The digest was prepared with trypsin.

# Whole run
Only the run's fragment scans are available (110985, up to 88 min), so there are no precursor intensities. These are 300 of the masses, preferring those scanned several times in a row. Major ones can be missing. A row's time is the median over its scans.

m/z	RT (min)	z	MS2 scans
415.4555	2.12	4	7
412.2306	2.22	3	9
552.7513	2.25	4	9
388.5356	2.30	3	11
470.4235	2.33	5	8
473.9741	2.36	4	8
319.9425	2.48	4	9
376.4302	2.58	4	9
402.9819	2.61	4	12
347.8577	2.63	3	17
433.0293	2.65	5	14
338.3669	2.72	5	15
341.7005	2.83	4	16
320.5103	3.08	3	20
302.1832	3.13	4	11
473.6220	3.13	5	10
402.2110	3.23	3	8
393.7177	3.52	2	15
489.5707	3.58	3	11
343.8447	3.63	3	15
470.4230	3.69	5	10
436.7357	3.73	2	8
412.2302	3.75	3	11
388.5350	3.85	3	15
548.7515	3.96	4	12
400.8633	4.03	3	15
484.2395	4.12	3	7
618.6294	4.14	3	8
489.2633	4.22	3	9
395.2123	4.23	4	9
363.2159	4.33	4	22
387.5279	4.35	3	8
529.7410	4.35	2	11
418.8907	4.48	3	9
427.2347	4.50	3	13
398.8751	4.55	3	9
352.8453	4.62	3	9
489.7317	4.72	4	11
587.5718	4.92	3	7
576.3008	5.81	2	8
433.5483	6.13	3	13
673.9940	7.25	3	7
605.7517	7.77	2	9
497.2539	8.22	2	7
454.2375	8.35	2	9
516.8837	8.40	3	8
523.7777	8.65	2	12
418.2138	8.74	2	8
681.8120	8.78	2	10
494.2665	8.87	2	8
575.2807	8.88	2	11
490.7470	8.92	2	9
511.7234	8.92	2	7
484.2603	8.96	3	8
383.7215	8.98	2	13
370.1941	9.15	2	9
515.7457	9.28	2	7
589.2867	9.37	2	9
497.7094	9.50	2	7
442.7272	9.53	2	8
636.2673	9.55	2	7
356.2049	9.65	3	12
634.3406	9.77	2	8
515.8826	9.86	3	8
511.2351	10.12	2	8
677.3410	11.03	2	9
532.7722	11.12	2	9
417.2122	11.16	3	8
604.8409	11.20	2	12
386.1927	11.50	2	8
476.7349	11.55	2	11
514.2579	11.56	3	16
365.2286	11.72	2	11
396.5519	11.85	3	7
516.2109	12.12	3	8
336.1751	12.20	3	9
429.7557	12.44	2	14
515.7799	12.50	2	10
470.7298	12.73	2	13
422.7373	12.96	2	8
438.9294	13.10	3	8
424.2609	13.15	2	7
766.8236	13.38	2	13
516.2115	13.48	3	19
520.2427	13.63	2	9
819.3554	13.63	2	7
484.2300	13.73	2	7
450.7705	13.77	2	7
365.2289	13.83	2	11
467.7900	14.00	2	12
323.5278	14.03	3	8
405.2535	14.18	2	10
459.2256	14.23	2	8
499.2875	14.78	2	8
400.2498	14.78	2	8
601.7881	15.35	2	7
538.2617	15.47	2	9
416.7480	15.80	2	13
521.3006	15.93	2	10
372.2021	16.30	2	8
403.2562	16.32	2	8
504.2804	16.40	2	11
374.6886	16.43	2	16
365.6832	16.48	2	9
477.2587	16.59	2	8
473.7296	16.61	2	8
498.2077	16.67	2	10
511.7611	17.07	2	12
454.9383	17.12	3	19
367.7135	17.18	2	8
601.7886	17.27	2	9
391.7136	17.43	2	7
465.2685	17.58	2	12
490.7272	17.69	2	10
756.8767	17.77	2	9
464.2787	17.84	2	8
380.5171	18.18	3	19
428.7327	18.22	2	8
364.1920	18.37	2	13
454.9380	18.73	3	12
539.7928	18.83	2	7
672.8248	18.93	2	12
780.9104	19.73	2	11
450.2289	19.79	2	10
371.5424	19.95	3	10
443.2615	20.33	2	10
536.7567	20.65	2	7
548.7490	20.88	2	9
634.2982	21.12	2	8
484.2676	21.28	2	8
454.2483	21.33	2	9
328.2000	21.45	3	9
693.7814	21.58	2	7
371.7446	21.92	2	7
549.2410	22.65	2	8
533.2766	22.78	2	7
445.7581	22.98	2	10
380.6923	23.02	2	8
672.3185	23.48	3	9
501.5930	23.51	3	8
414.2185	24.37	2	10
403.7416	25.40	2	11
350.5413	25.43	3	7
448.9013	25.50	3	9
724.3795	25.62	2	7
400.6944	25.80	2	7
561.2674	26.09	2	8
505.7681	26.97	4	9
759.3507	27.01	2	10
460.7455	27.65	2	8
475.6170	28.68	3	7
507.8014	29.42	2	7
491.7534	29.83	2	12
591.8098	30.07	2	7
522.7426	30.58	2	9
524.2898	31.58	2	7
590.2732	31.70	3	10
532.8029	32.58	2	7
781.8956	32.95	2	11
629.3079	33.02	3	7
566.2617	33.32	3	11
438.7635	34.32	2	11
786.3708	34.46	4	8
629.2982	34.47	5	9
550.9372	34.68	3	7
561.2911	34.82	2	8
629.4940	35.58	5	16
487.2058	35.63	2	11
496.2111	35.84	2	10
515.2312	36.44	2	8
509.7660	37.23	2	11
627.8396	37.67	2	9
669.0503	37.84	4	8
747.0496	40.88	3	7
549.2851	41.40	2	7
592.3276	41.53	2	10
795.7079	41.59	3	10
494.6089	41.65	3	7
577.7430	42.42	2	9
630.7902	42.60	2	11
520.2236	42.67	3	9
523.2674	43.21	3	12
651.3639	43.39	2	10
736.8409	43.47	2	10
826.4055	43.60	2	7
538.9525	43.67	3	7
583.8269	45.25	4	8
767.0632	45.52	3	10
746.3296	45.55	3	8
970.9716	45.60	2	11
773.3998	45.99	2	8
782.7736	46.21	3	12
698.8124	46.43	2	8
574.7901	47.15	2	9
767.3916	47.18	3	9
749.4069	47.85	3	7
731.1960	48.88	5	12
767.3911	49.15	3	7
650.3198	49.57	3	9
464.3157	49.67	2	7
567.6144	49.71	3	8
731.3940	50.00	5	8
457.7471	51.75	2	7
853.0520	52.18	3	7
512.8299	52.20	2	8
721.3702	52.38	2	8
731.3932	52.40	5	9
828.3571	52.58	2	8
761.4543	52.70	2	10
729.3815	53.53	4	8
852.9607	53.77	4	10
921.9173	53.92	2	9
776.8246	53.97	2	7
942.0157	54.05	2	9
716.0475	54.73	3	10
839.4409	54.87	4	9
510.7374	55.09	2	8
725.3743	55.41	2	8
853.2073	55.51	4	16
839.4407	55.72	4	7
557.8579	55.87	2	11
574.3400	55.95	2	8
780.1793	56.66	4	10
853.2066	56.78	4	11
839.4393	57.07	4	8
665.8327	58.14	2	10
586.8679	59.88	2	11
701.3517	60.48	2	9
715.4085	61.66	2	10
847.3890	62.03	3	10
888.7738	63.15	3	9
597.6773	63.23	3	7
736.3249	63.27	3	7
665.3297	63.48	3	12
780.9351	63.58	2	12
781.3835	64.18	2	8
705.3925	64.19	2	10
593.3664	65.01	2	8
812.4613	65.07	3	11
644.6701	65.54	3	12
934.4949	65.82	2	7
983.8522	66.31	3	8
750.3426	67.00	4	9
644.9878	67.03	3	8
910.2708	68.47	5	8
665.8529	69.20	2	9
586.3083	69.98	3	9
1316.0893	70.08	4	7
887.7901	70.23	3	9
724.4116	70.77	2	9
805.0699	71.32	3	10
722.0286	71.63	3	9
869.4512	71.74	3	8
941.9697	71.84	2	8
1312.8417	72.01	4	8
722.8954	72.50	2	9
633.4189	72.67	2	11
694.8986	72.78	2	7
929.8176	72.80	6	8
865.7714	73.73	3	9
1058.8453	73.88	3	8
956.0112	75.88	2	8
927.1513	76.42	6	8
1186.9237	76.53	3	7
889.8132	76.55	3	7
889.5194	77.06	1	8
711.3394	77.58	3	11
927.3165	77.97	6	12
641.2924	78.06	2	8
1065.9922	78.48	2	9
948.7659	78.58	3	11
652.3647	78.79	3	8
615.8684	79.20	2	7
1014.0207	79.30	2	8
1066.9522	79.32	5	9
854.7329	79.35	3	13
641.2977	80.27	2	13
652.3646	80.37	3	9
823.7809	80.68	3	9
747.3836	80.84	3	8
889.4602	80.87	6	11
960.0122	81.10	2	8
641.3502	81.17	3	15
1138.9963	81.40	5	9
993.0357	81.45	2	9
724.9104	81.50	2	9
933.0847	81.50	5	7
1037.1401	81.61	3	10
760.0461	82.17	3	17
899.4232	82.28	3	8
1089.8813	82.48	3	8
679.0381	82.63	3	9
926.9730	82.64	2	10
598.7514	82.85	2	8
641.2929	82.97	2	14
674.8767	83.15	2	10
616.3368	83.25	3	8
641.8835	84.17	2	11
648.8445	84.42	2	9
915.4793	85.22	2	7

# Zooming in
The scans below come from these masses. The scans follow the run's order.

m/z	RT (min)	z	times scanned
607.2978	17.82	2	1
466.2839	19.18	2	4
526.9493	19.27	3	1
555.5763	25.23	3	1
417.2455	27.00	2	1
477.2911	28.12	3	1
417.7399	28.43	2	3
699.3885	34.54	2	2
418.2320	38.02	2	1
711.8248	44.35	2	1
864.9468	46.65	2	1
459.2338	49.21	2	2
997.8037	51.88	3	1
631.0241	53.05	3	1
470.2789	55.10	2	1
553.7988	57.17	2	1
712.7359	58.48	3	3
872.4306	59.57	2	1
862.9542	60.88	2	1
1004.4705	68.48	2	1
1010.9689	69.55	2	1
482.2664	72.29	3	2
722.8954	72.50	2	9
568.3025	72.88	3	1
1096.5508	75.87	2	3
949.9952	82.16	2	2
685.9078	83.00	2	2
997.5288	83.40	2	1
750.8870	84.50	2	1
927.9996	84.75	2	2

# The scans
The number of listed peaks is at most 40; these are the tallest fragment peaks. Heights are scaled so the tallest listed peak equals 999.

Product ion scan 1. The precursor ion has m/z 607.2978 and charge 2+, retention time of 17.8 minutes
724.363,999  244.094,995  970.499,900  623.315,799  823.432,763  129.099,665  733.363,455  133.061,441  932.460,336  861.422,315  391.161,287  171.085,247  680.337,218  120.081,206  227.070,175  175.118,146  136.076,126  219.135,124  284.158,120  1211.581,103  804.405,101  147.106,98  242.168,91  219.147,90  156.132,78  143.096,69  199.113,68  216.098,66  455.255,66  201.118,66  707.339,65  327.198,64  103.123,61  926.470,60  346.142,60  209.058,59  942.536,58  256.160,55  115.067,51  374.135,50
Likeliest peptide: DQFVTPTYSR
Match probability: 0.99
Peak annotations: 120.081 -> imm. F, 136.076 -> imm. Y, 175.118 -> y1, 216.098 -> a2, 244.094 -> b2, 374.135 -> b3-17, 391.161 -> b3, 623.315 -> y5, 707.339 -> y6-17, 724.363 -> y6, 823.432 -> y7, 970.499 -> y8

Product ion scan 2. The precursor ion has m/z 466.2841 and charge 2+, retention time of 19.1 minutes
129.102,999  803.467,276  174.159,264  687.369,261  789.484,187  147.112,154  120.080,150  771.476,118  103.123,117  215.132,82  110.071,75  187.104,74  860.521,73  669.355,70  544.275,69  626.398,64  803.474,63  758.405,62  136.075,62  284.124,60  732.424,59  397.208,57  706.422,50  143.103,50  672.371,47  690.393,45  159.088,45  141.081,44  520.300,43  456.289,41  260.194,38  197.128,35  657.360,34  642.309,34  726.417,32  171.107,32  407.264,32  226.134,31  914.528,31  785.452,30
Likeliest peptide: KPADLFLK
Match probability: 0.98
Peak annotations: 120.080 -> imm. F, 129.102 -> y1-18, 147.112 -> y1, 260.194 -> y2, 407.264 -> y3, 672.371 -> b6, 706.422 -> y6, 785.452 -> b7, 803.467 -> y7

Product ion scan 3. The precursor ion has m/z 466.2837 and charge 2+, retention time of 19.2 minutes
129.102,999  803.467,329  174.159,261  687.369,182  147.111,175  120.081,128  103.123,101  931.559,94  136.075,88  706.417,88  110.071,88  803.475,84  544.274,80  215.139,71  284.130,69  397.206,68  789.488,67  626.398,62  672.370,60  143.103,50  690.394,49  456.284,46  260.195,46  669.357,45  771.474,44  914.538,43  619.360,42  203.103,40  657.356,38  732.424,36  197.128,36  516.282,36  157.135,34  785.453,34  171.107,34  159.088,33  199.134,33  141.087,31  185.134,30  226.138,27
Same precursor as scan 2 and at about the same time. Recurring here: that scan's b6, b7, y1, y2, y6 and y7.
Likeliest peptide: KPADLFLK
Match probability: 0.98
Peak annotations: 120.081 -> imm. F, 129.102 -> y1-18, 147.111 -> y1, 260.195 -> y2, 397.206 -> internal PADL, 544.274 -> internal PADLF, 657.356 -> internal PADLFL, 672.370 -> b6, 706.417 -> y6, 785.453 -> b7, 803.467 -> y7, 931.559 -> prec

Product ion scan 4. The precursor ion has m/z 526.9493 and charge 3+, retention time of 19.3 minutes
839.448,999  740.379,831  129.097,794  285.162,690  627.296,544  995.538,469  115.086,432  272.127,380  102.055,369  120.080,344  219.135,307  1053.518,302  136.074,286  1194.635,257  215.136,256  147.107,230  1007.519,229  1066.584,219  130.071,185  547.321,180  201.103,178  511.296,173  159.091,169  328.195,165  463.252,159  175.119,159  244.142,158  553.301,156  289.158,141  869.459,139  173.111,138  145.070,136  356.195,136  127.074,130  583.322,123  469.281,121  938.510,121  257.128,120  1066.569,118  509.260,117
Likeliest peptide: AAEIGAAGVVLSNHGGR
Match probability: 0.99
Peak annotations: 102.055 -> imm. E, 115.086 -> a2, 175.119 -> y1, 272.127 -> b3, 289.158 -> y3, 627.296 -> y6, 740.379 -> b9, 839.448 -> b10, 938.510 -> y9, 995.538 -> y10, 1066.569 -> y11, 1194.635 -> y13

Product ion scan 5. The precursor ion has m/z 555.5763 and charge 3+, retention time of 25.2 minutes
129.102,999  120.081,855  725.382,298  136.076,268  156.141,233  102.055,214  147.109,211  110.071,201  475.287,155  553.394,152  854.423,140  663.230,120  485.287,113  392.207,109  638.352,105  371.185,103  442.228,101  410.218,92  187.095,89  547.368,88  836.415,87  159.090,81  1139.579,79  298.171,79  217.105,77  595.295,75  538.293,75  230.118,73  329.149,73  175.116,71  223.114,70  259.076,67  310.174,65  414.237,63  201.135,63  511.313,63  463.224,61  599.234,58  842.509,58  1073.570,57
Likeliest peptide: EM(ox)GEEAFESYTQVK with an M+1 precursor
Match probability: 0.90
Peak annotations: 102.055 -> a1, 120.081 -> imm. F, 129.102 -> y1-18, 136.076 -> imm. Y, 259.076 -> b2-18, 475.287 -> y4, 599.234 -> b6-64, 638.352 -> y5, 663.230 -> b6, 725.382 -> y6, 836.415 -> y7-18, 854.423 -> y7

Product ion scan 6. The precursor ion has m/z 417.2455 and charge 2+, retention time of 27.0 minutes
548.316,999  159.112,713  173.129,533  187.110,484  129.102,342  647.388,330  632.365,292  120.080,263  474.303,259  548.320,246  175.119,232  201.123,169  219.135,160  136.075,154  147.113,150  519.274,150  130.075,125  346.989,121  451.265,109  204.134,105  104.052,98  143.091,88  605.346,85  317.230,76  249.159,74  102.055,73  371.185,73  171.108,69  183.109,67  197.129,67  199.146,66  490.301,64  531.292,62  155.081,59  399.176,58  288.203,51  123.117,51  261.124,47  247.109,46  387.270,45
Likeliest peptide: SVVPYLR
Match probability: 0.85
Peak annotations: 136.075 -> imm. Y, 159.112 -> a2, 175.119 -> y1, 187.110 -> b2, 288.203 -> y2, 451.265 -> y3, 531.292 -> y4-17, 548.320 -> y4, 647.388 -> y5

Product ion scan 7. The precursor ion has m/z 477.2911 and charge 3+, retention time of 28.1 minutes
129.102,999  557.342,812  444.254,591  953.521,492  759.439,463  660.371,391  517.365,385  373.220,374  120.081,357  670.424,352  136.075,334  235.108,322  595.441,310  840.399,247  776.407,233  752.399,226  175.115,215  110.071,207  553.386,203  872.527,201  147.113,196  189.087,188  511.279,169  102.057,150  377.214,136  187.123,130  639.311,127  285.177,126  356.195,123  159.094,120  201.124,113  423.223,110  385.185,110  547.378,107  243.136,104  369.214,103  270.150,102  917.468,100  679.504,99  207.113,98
Likeliest peptide: KVYPTAVILAPTR with an M+1 precursor
Match probability: 0.90
Peak annotations: 136.075 -> imm. Y, 356.195 -> y3-17, 369.214 -> internal PTAV, 373.220 -> y3, 444.254 -> y4, 557.342 -> y5, 660.371 -> b6, 670.424 -> y6, 759.439 -> b7, 872.527 -> b8

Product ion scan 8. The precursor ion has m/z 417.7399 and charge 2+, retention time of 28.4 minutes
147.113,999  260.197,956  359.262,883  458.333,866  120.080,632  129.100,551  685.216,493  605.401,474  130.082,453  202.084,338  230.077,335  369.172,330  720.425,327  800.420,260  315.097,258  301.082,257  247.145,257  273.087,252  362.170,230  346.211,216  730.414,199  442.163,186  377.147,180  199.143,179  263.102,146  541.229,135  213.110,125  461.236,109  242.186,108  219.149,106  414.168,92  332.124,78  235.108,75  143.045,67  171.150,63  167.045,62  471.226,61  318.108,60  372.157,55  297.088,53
Likeliest peptide: NDFVVLK
Match probability: 0.99
Peak annotations: 120.080 -> imm. F, 129.100 -> y1-18, 147.113 -> y1, 171.150 -> internal VV-28, 199.143 -> internal VV, 202.084 -> a2, 219.149 -> internal FV-28, 230.077 -> b2, 235.108 -> internal DF-28, 242.186 -> y2-18, 247.145 -> internal FV, 260.197 -> y2, 263.102 -> internal DF, 346.211 -> internal FVV, 359.262 -> y3, 362.170 -> internal DFV, 377.147 -> b3, 458.333 -> y4, 461.236 -> internal DFVV, 605.401 -> y5, 720.425 -> y6

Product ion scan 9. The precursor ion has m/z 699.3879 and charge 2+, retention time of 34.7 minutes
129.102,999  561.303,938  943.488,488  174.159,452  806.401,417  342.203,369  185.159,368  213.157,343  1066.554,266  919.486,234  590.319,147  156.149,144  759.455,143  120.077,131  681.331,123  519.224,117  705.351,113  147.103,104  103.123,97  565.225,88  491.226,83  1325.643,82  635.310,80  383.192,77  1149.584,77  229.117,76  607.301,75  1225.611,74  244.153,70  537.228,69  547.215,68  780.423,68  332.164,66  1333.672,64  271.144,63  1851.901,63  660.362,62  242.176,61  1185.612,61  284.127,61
Likeliest peptide: IVEIPGEVPPGKY
Match probability: 0.90
Peak annotations: 213.157 -> b2, 342.203 -> b3, 383.192 -> internal PGEV, 561.303 -> y5, 943.488 -> y9, 1185.612 -> y11

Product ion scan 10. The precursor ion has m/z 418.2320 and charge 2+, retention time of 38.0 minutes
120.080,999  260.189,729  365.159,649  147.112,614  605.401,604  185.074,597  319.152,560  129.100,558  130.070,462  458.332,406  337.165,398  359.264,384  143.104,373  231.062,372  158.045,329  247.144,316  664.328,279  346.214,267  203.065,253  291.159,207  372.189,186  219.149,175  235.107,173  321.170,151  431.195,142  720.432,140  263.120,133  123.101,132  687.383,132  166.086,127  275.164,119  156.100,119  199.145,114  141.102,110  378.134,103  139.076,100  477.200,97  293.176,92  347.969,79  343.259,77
Relative to scan 8, this peptide measures about 0.98 Da heavier. Recurring here: that scan's y1, y3, y4, y5 and y6. Shifted by that mass: that scan's b2 to 231.062, b3 to 378.134.
Likeliest peptide: N(deam)DFVVLK
Match probability: 0.99
Peak annotations: 120.080 -> imm. F, 147.112 -> y1, 203.065 -> a2, 231.062 -> b2, 346.214 -> internal FVV, 359.264 -> y3, 378.134 -> b3, 458.332 -> y4, 477.200 -> b4, 605.401 -> y5, 720.432 -> y6

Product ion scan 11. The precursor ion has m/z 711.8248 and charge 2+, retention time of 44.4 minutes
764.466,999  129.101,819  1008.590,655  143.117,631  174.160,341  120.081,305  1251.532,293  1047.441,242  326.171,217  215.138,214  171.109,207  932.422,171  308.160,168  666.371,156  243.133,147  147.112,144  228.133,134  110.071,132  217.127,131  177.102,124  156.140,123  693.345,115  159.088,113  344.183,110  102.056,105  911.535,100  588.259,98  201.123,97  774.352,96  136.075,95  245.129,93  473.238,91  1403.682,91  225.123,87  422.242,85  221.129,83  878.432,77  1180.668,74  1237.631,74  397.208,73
Likeliest peptide: AVGFDSAWDYYK with an M+1 precursor
Match probability: 0.99
Peak annotations: 120.081 -> imm. F, 129.101 -> y1-18, 136.075 -> imm. Y, 143.117 -> a2, 147.112 -> y1, 171.109 -> b2, 228.133 -> b3, 473.238 -> y3, 588.259 -> y4, 774.352 -> y5, 932.422 -> y7, 1047.441 -> y8, 1251.532 -> y10

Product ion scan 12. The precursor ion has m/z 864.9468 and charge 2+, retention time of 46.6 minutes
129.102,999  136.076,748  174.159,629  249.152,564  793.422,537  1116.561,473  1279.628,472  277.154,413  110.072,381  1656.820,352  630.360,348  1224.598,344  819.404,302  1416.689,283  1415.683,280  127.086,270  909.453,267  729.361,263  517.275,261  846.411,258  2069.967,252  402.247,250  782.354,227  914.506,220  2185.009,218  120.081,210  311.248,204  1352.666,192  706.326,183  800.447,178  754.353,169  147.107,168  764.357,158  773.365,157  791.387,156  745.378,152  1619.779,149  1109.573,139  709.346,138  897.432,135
Likeliest peptide: IYVQDTVYEEVLEK with an M+1 precursor
Match probability: 0.85
Peak annotations: 129.102 -> y1-18, 136.076 -> imm. Y, 277.154 -> b2, 729.361 -> y6-17, 909.453 -> y7, 1109.573 -> y9, 1224.598 -> y10, 1352.666 -> y11

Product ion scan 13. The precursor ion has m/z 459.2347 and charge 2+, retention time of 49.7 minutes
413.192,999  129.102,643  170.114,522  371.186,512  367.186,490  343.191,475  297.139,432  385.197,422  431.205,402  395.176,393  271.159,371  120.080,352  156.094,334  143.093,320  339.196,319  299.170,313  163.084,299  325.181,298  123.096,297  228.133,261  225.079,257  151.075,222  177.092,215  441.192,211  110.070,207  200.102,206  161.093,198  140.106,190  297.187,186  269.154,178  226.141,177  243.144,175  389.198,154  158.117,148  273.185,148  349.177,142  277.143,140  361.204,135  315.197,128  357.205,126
Likeliest peptide: unassigned

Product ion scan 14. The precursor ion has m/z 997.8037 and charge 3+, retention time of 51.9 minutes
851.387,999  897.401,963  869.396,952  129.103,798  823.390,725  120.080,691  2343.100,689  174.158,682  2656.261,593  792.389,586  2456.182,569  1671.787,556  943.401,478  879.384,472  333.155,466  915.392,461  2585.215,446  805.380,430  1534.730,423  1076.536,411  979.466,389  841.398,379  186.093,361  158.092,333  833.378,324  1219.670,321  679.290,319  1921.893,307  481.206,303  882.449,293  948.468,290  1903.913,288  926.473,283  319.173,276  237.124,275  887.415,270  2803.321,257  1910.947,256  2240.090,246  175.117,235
Likeliest peptide: NAFAELSN(deam)VEEIHGGSAWGAGVIASSDGSR with an M+2 precursor
Match probability: 0.70
Alternative assignments: NAFAELSNVEEIHGGSAWGAGVIASSDGSR with an M+3 precursor, 0.20
The 1 Da shift has two readings: isotope or deamidation.
Peak annotations, assuming the first: 120.080 -> imm. F, 158.092 -> a2, 175.117 -> y1, 319.173 -> y3, 333.155 -> b3, 679.290 -> y7, 792.389 -> y8, 948.468 -> y10, 1076.536 -> y12, 1534.730 -> y17, 1671.787 -> y18

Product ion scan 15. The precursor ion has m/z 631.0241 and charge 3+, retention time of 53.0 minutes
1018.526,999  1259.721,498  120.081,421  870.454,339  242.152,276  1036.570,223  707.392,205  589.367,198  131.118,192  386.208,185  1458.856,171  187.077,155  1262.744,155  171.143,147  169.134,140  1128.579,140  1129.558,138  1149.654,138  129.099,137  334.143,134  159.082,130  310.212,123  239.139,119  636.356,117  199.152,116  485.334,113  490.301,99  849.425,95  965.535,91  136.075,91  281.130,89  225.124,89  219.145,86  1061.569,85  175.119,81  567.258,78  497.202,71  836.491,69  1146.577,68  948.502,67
Likeliest peptide: GEFVPVLLAETSYPIKK
Match probability: 0.90
Peak annotations: 120.081 -> imm. F, 136.075 -> imm. Y, 310.212 -> internal PVL, 334.143 -> b3, 836.491 -> y7, 948.502 -> y8-17, 965.535 -> y8, 1036.570 -> y9, 1149.654 -> y10, 1262.744 -> y11, 1458.856 -> y13

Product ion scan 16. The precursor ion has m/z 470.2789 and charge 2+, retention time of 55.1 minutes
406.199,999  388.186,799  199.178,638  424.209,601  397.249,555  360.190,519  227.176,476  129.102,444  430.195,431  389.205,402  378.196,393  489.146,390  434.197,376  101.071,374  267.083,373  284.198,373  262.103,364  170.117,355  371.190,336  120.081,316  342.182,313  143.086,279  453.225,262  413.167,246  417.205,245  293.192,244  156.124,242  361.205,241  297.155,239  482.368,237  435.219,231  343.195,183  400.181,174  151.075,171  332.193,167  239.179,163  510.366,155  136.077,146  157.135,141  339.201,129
Likeliest peptide: LLIGLPAQD
Match probability: 0.45
Peak annotations: 101.071 -> imm. Q, 199.178 -> a2, 227.176 -> b2, 262.103 -> y2, 413.167 -> y4-17, 430.195 -> y4, 482.368 -> a5, 510.366 -> b5

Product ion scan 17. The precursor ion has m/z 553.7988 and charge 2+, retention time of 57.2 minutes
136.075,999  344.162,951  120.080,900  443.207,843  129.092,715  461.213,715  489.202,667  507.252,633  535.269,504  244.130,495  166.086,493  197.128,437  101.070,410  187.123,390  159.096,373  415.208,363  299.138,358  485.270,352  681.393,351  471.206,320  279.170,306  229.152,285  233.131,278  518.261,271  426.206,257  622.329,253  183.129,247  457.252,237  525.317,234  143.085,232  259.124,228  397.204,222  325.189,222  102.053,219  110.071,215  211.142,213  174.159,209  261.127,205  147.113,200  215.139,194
Likeliest peptide: LTQAAPVM(ox)LF
Match probability: 0.98
Peak annotations: 101.070 -> imm. Q, 120.080 -> imm. F, 166.086 -> y1, 197.128 -> b2-18, 215.139 -> b2, 279.170 -> y2, 325.189 -> b3-18, 344.162 -> internal PVM(ox), 397.204 -> b4-17, 426.206 -> y3, 485.270 -> b5, 622.329 -> y5, 681.393 -> b7

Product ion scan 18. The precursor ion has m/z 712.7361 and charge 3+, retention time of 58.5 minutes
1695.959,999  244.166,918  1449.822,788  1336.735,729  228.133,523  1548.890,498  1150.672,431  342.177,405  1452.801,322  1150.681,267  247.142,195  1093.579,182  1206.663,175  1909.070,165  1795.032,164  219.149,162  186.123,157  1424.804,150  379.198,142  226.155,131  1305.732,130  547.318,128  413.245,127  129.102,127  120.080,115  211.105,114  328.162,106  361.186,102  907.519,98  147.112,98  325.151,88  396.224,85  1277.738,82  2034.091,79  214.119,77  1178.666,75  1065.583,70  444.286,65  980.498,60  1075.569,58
Likeliest peptide: LNNVFVIGEPGRPWISLPK
Match probability: 0.99
Peak annotations: 120.080 -> imm. F, 129.102 -> y1-18, 147.112 -> y1, 186.123 -> internal NV-28, 211.105 -> b2-17, 214.119 -> internal NV, 219.149 -> internal VF-28, 226.155 -> y2-18, 228.133 -> b2, 244.166 -> y2, 247.142 -> internal VF, 325.151 -> b3-17, 328.162 -> internal NNV, 342.177 -> b3, 361.186 -> internal NVF, 444.286 -> y4, 1065.583 -> b10-18, 1150.672 -> y10, 1336.735 -> y12, 1449.822 -> y13, 1548.890 -> y14, 1695.959 -> y15, 1795.032 -> y16, 1909.070 -> y17

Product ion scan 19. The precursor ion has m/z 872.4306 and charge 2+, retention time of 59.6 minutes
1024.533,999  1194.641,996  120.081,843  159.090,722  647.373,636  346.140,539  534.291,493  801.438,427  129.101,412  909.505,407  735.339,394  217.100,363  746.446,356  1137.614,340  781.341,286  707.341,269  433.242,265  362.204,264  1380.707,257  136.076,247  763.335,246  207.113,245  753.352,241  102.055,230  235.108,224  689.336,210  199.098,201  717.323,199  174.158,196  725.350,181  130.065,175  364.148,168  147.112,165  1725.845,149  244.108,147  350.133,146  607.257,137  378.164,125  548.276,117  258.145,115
Likeliest peptide: FSEWGIDYVLTASQK
Match probability: 0.99
Peak annotations: 102.055 -> imm. E, 120.081 -> imm. F, 136.076 -> imm. Y, 147.112 -> y1, 159.090 -> imm. W, 207.113 -> a2, 217.100 -> b2-18, 235.108 -> b2, 244.108 -> internal WG, 258.145 -> y2-17, 346.140 -> b3-18, 362.204 -> y3, 364.148 -> b3, 378.164 -> internal DYV, 433.242 -> y4, 534.291 -> y5, 607.257 -> b5, 647.373 -> y6, 746.446 -> y7, 909.505 -> y8, 1024.533 -> y9, 1137.614 -> y10, 1194.641 -> y11, 1380.707 -> y12

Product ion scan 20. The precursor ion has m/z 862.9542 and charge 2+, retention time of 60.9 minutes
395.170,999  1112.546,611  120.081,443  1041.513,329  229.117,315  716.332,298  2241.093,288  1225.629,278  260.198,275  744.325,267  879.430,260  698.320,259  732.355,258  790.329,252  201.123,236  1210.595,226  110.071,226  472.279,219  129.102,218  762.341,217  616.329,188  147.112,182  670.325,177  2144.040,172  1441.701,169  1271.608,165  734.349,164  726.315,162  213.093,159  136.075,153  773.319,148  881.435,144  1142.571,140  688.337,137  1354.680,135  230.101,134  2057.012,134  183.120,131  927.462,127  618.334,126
Likeliest peptide: LGLSELANNYLTFNR
Match probability: 0.90
Peak annotations: 120.081 -> imm. F, 136.075 -> imm. Y, 927.462 -> y7, 1041.513 -> y8, 1112.546 -> y9, 1225.629 -> y10, 1354.680 -> y11, 1441.701 -> y12

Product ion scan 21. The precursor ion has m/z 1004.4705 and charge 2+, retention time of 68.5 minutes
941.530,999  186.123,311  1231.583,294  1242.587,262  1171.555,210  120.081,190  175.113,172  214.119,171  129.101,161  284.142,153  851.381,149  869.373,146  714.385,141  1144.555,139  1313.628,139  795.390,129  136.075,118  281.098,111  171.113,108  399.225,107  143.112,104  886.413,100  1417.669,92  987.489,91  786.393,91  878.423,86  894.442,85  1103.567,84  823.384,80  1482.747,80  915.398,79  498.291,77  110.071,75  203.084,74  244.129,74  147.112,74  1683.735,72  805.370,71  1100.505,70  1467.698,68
Likeliest peptide: NVFDNWSSDDIYQYLK with an M+1 precursor
Match probability: 0.85
Peak annotations: 120.081 -> imm. F, 129.101 -> y1-18, 136.075 -> imm. Y, 147.112 -> y1, 186.123 -> a2, 214.119 -> b2, 714.385 -> y5, 1144.555 -> y9, 1231.583 -> y10, 1417.669 -> y11

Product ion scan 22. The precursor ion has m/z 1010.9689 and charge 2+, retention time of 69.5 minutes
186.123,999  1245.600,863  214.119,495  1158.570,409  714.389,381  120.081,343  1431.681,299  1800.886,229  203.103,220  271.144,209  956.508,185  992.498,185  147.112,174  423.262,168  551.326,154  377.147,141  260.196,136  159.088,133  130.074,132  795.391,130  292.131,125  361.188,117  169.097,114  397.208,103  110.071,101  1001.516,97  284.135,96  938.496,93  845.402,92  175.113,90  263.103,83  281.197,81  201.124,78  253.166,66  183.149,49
Likeliest peptide: not identified

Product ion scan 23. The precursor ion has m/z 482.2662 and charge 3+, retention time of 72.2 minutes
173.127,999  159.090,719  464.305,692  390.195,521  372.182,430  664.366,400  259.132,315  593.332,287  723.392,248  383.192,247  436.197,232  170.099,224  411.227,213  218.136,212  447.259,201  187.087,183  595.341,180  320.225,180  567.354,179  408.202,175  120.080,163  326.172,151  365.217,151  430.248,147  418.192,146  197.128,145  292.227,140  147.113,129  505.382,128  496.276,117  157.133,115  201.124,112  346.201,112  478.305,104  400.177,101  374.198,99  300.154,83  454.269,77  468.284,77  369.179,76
Likeliest peptide: VPVEGIWADIFAK
Match probability: 0.99
Peak annotations: 120.080 -> imm. F, 147.113 -> y1, 159.090 -> imm. W, 197.128 -> b2, 201.124 -> y2-17, 300.154 -> internal EGI, 326.172 -> internal PVE, 365.217 -> y3, 383.192 -> internal PVEG, 478.305 -> y4, 496.276 -> internal PVEGI, 567.354 -> a6, 593.332 -> y5, 595.341 -> b6, 664.366 -> y6

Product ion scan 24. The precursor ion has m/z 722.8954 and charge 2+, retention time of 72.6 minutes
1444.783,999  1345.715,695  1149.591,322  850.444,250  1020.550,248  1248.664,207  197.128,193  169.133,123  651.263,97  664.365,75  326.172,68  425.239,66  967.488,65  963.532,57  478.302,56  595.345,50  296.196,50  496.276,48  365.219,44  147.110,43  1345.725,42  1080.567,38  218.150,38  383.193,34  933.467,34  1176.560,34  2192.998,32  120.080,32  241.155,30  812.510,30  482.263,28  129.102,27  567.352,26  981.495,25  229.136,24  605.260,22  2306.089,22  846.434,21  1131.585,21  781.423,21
Same neutral mass as scan 23, at another charge and at about the same time. The peaks in common include scan 23's b2, b6, y1, y3, y4 and y6.
Likeliest peptide: VPVEGIWADIFAK
Match probability: 0.99
Peak annotations: 120.080 -> imm. F, 129.102 -> y1-18, 147.110 -> y1, 169.133 -> a2, 197.128 -> b2, 218.150 -> y2, 296.196 -> b3, 326.172 -> internal PVE, 365.219 -> y3, 383.193 -> internal PVEG, 425.239 -> b4, 478.302 -> y4, 482.263 -> b5, 496.276 -> internal PVEGI, 567.352 -> a6, 595.345 -> b6, 664.365 -> y6, 781.423 -> b7, 850.444 -> y7, 963.532 -> y8, 967.488 -> b9, 1020.550 -> y9, 1080.567 -> b10, 1131.585 -> y10-18, 1149.591 -> y10, 1248.664 -> y11, 1345.715 -> y12, 1444.783 -> prec

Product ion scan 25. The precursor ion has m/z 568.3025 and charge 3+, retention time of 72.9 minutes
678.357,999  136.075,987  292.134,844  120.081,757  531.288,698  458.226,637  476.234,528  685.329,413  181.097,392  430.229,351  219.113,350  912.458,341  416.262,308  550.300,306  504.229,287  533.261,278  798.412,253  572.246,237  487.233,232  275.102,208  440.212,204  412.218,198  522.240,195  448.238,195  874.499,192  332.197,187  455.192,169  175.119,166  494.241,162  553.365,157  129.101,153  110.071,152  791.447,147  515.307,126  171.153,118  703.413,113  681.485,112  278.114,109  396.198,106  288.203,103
Likeliest peptide: ADTHFLLNIFDQLR
Match probability: 0.99
Peak annotations: 110.071 -> imm. H, 120.081 -> imm. F, 175.119 -> y1, 288.203 -> y2, 416.262 -> y3, 531.288 -> y4, 572.246 -> b5, 678.357 -> y5, 685.329 -> b6, 791.447 -> y6, 798.412 -> b7, 912.458 -> b8

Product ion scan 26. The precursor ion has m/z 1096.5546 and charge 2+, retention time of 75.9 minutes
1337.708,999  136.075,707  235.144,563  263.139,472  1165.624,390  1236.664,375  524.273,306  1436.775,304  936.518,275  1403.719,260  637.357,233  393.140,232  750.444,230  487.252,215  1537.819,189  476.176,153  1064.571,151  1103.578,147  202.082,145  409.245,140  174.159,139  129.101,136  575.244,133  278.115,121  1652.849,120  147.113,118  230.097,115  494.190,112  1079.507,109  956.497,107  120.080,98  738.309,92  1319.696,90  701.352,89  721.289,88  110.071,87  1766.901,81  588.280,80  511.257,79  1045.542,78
Likeliest peptide: YVYNDTVTATQWLIDYVK
Match probability: 0.99
Peak annotations: 129.101 -> y1-18, 136.075 -> imm. Y, 147.113 -> y1, 235.144 -> a2, 263.139 -> b2, 278.115 -> internal YN, 393.140 -> internal YND, 409.245 -> y3, 494.190 -> internal YNDT, 524.273 -> y4, 637.357 -> y5, 738.309 -> b6-18, 750.444 -> y6, 936.518 -> y7, 1064.571 -> y8, 1165.624 -> y9, 1236.664 -> y10, 1319.696 -> y11-18, 1337.708 -> y11, 1436.775 -> y12, 1537.819 -> y13, 1652.849 -> y14, 1766.901 -> y15

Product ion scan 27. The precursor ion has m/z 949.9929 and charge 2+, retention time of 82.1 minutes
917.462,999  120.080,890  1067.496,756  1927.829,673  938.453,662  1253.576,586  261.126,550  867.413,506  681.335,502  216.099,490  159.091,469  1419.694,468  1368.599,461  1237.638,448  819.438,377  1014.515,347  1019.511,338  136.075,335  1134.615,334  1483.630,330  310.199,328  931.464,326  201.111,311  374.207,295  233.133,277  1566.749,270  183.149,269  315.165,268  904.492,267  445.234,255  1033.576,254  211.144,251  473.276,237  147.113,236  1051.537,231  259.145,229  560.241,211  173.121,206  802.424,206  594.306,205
Likeliest peptide: SQVFSLSVNEILSSFNK
Match probability: 0.90
Peak annotations: 120.080 -> imm. F, 147.113 -> y1, 216.099 -> b2, 315.165 -> b3, 1051.537 -> y9, 1237.638 -> y11
Probable co-eluting peptide: YPIVSIEDPFAEDDWEAWSHFYK, charge 3, m/z 948.77; its peaks: 374.207 -> b3, 473.276 -> b4, 594.306 -> y4, 681.335 -> y5, 867.413 -> y6, 917.462 -> b8, 938.453 -> y7, 1014.515 -> b9, 1067.496 -> y8, 1253.576 -> y9, 1368.599 -> y10, 1483.630 -> y11, 1927.829 -> y15

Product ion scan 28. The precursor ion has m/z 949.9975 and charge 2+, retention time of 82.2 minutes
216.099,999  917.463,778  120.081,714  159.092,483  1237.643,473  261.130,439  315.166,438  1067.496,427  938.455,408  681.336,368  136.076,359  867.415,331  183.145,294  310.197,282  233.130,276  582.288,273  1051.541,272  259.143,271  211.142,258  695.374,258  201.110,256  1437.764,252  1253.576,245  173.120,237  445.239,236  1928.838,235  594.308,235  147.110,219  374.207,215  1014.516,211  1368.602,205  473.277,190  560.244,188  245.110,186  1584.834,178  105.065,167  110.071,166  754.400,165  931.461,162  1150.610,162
Same precursor as scan 27 and at about the same time. The peaks in common include that scan's b2, b3, y1, y9 and y11.
Likeliest peptide: SQVFSLSVNEILSSFNK
Match probability: 0.99
Peak annotations: 120.081 -> imm. F, 147.110 -> y1, 216.099 -> b2, 315.166 -> b3, 582.288 -> y5, 695.374 -> y6, 1051.541 -> y9, 1150.610 -> y10, 1237.643 -> y11, 1437.764 -> y13, 1584.834 -> y14
Probable co-eluting peptide: YPIVSIEDPFAEDDWEAWSHFYK, charge 3, m/z 948.77; its peaks: 374.207 -> b3, 473.277 -> b4, 594.308 -> y4, 681.336 -> y5, 867.415 -> y6, 917.463 -> b8, 938.455 -> y7, 1014.516 -> b9, 1067.496 -> y8, 1253.576 -> y9, 1368.602 -> y10

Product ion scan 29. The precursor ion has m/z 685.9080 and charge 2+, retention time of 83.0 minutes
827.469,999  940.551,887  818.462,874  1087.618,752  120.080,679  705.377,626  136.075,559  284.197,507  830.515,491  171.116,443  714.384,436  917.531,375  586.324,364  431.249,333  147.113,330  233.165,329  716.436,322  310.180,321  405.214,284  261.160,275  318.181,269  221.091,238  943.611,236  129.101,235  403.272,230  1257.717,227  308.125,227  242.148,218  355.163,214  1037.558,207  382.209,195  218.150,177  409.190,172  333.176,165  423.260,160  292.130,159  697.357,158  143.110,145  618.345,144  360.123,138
Likeliest peptide: LGLFLIQYLYK
Match probability: 0.99
Peak annotations: 120.080 -> imm. F, 129.101 -> y1-18, 136.075 -> imm. Y, 147.113 -> y1, 171.116 -> b2, 233.165 -> internal LF-28, 242.148 -> internal IQ, 261.160 -> internal LF, 284.197 -> b3, 292.130 -> internal QY, 310.180 -> y2, 318.181 -> internal GLF, 405.214 -> internal IQY, 423.260 -> y3, 586.324 -> y4, 697.357 -> y5-17, 714.384 -> y5, 827.469 -> y6, 940.551 -> y7, 1087.618 -> y8, 1257.717 -> y10

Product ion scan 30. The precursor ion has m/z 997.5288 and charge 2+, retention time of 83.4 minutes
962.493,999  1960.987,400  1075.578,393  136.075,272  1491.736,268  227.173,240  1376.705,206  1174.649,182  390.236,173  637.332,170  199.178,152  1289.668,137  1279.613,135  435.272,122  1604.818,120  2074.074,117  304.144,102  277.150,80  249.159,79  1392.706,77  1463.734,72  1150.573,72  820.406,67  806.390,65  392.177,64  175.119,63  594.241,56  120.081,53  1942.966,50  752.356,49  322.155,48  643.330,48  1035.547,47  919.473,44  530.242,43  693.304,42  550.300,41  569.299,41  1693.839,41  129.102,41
Likeliest peptide: ILYLDSDVLPLDSDIFR
Match probability: 0.99
Peak annotations: 120.081 -> imm. F, 136.075 -> imm. Y, 175.119 -> y1, 199.178 -> a2, 227.173 -> b2, 390.236 -> b3, 435.272 -> y3, 550.300 -> y4, 637.332 -> y5, 752.356 -> y6, 820.406 -> b7, 919.473 -> b8, 962.493 -> y8, 1075.578 -> y9, 1174.649 -> y10, 1289.668 -> y11, 1376.705 -> y12, 1491.736 -> y13, 1604.818 -> y14
Probable co-eluting peptide: YTGYEGFVLPGLTEAIEDEEVKDFIR, charge 3, m/z 997.49; its peaks: 1035.547 -> y8, 1150.573 -> y9, 1279.613 -> y10, 1392.706 -> y11, 1463.734 -> y12, 1960.987 -> y17, 2074.074 -> y18

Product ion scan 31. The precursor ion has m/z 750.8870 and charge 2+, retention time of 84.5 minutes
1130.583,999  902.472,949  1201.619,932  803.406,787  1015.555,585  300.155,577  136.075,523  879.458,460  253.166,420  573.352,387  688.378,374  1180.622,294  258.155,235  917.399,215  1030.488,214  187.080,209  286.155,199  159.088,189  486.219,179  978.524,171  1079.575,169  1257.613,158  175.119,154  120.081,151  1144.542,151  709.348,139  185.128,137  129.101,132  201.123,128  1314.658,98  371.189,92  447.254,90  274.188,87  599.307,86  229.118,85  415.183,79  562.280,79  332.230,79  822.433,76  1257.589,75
Likeliest peptide: ADIADLVDDWIVR
Match probability: 0.99
Peak annotations: 175.119 -> y1, 185.128 -> internal IA, 201.123 -> internal DI-28, 229.118 -> internal DI, 274.188 -> y2, 300.155 -> b3, 371.189 -> b4, 415.183 -> internal DIAD, 486.219 -> b5, 573.352 -> y4, 599.307 -> b6, 688.378 -> y5, 803.406 -> y6, 902.472 -> y7, 1015.555 -> y8, 1130.583 -> y9, 1201.619 -> y10
Probable co-eluting peptide: VWLSFTHDTDILNYLTTVGLFDDGKK, charge 4, m/z 750.38; its peaks: 286.155 -> b2, 332.230 -> y3, 447.254 -> y4, 562.280 -> y5, 709.348 -> y6, 822.433 -> y7, 879.458 -> y8, 978.524 -> y9, 1079.575 -> y10, 1180.622 -> y11

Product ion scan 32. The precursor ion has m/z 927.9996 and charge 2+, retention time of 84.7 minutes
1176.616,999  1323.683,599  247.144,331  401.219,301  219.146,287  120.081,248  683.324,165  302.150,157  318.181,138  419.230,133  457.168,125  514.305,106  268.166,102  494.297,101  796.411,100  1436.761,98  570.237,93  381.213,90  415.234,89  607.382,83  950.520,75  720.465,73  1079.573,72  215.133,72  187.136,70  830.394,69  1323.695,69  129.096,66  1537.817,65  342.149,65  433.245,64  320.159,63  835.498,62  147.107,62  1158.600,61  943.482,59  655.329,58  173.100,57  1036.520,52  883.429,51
Likeliest peptide: VFATIFPEDDLLLSFK
Match probability: 0.99
Peak annotations: 120.081 -> imm. F, 247.144 -> b2, 302.150 -> internal FAT-18, 318.181 -> b3, 320.159 -> internal FAT, 381.213 -> y3, 401.219 -> b4-18, 419.230 -> b4, 433.245 -> internal FATI, 494.297 -> y4, 514.305 -> b5-18, 570.237 -> internal PEDDL, 607.382 -> y5, 683.324 -> internal PEDDLL, 720.465 -> y6, 796.411 -> y14-17^2, 835.498 -> y7, 950.520 -> y8, 1079.573 -> y9, 1158.600 -> y10-18, 1176.616 -> y10, 1323.683 -> y11, 1436.761 -> y12, 1537.817 -> y13

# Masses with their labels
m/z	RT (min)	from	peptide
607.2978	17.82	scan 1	DQFVTPTYSR
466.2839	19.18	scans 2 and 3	KPADLFLK
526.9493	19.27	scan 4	AAEIGAAGVVLSNHGGR
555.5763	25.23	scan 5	EM(ox)GEEAFESYTQVK with an M+1 precursor
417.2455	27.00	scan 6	SVVPYLR
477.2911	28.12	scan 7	KVYPTAVILAPTR with an M+1 precursor
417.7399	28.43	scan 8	NDFVVLK
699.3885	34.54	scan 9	IVEIPGEVPPGKY
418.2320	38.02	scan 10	N(deam)DFVVLK
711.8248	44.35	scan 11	AVGFDSAWDYYK with an M+1 precursor
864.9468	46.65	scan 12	IYVQDTVYEEVLEK with an M+1 precursor
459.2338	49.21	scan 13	unlabelled
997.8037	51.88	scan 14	NAFAELSN(deam)VEEIHGGSAWGAGVIASSDGSR with an M+2 precursor (uncertain)
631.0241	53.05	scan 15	GEFVPVLLAETSYPIKK
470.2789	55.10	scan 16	LLIGLPAQD (only a guess)
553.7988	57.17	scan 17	LTQAAPVM(ox)LF
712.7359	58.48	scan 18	LNNVFVIGEPGRPWISLPK
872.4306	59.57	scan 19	FSEWGIDYVLTASQK
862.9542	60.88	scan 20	LGLSELANNYLTFNR
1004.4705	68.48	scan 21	NVFDNWSSDDIYQYLK with an M+1 precursor
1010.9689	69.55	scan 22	unlabelled
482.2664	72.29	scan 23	VPVEGIWADIFAK
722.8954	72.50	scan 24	VPVEGIWADIFAK
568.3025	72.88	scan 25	ADTHFLLNIFDQLR
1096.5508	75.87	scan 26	YVYNDTVTATQWLIDYVK
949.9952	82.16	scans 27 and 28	SQVFSLSVNEILSSFNK
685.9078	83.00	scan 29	LGLFLIQYLYK
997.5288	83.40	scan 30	ILYLDSDVLPLDSDIFR
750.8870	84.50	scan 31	ADIADLVDDWIVR
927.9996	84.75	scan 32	VFATIFPEDDLLLSFK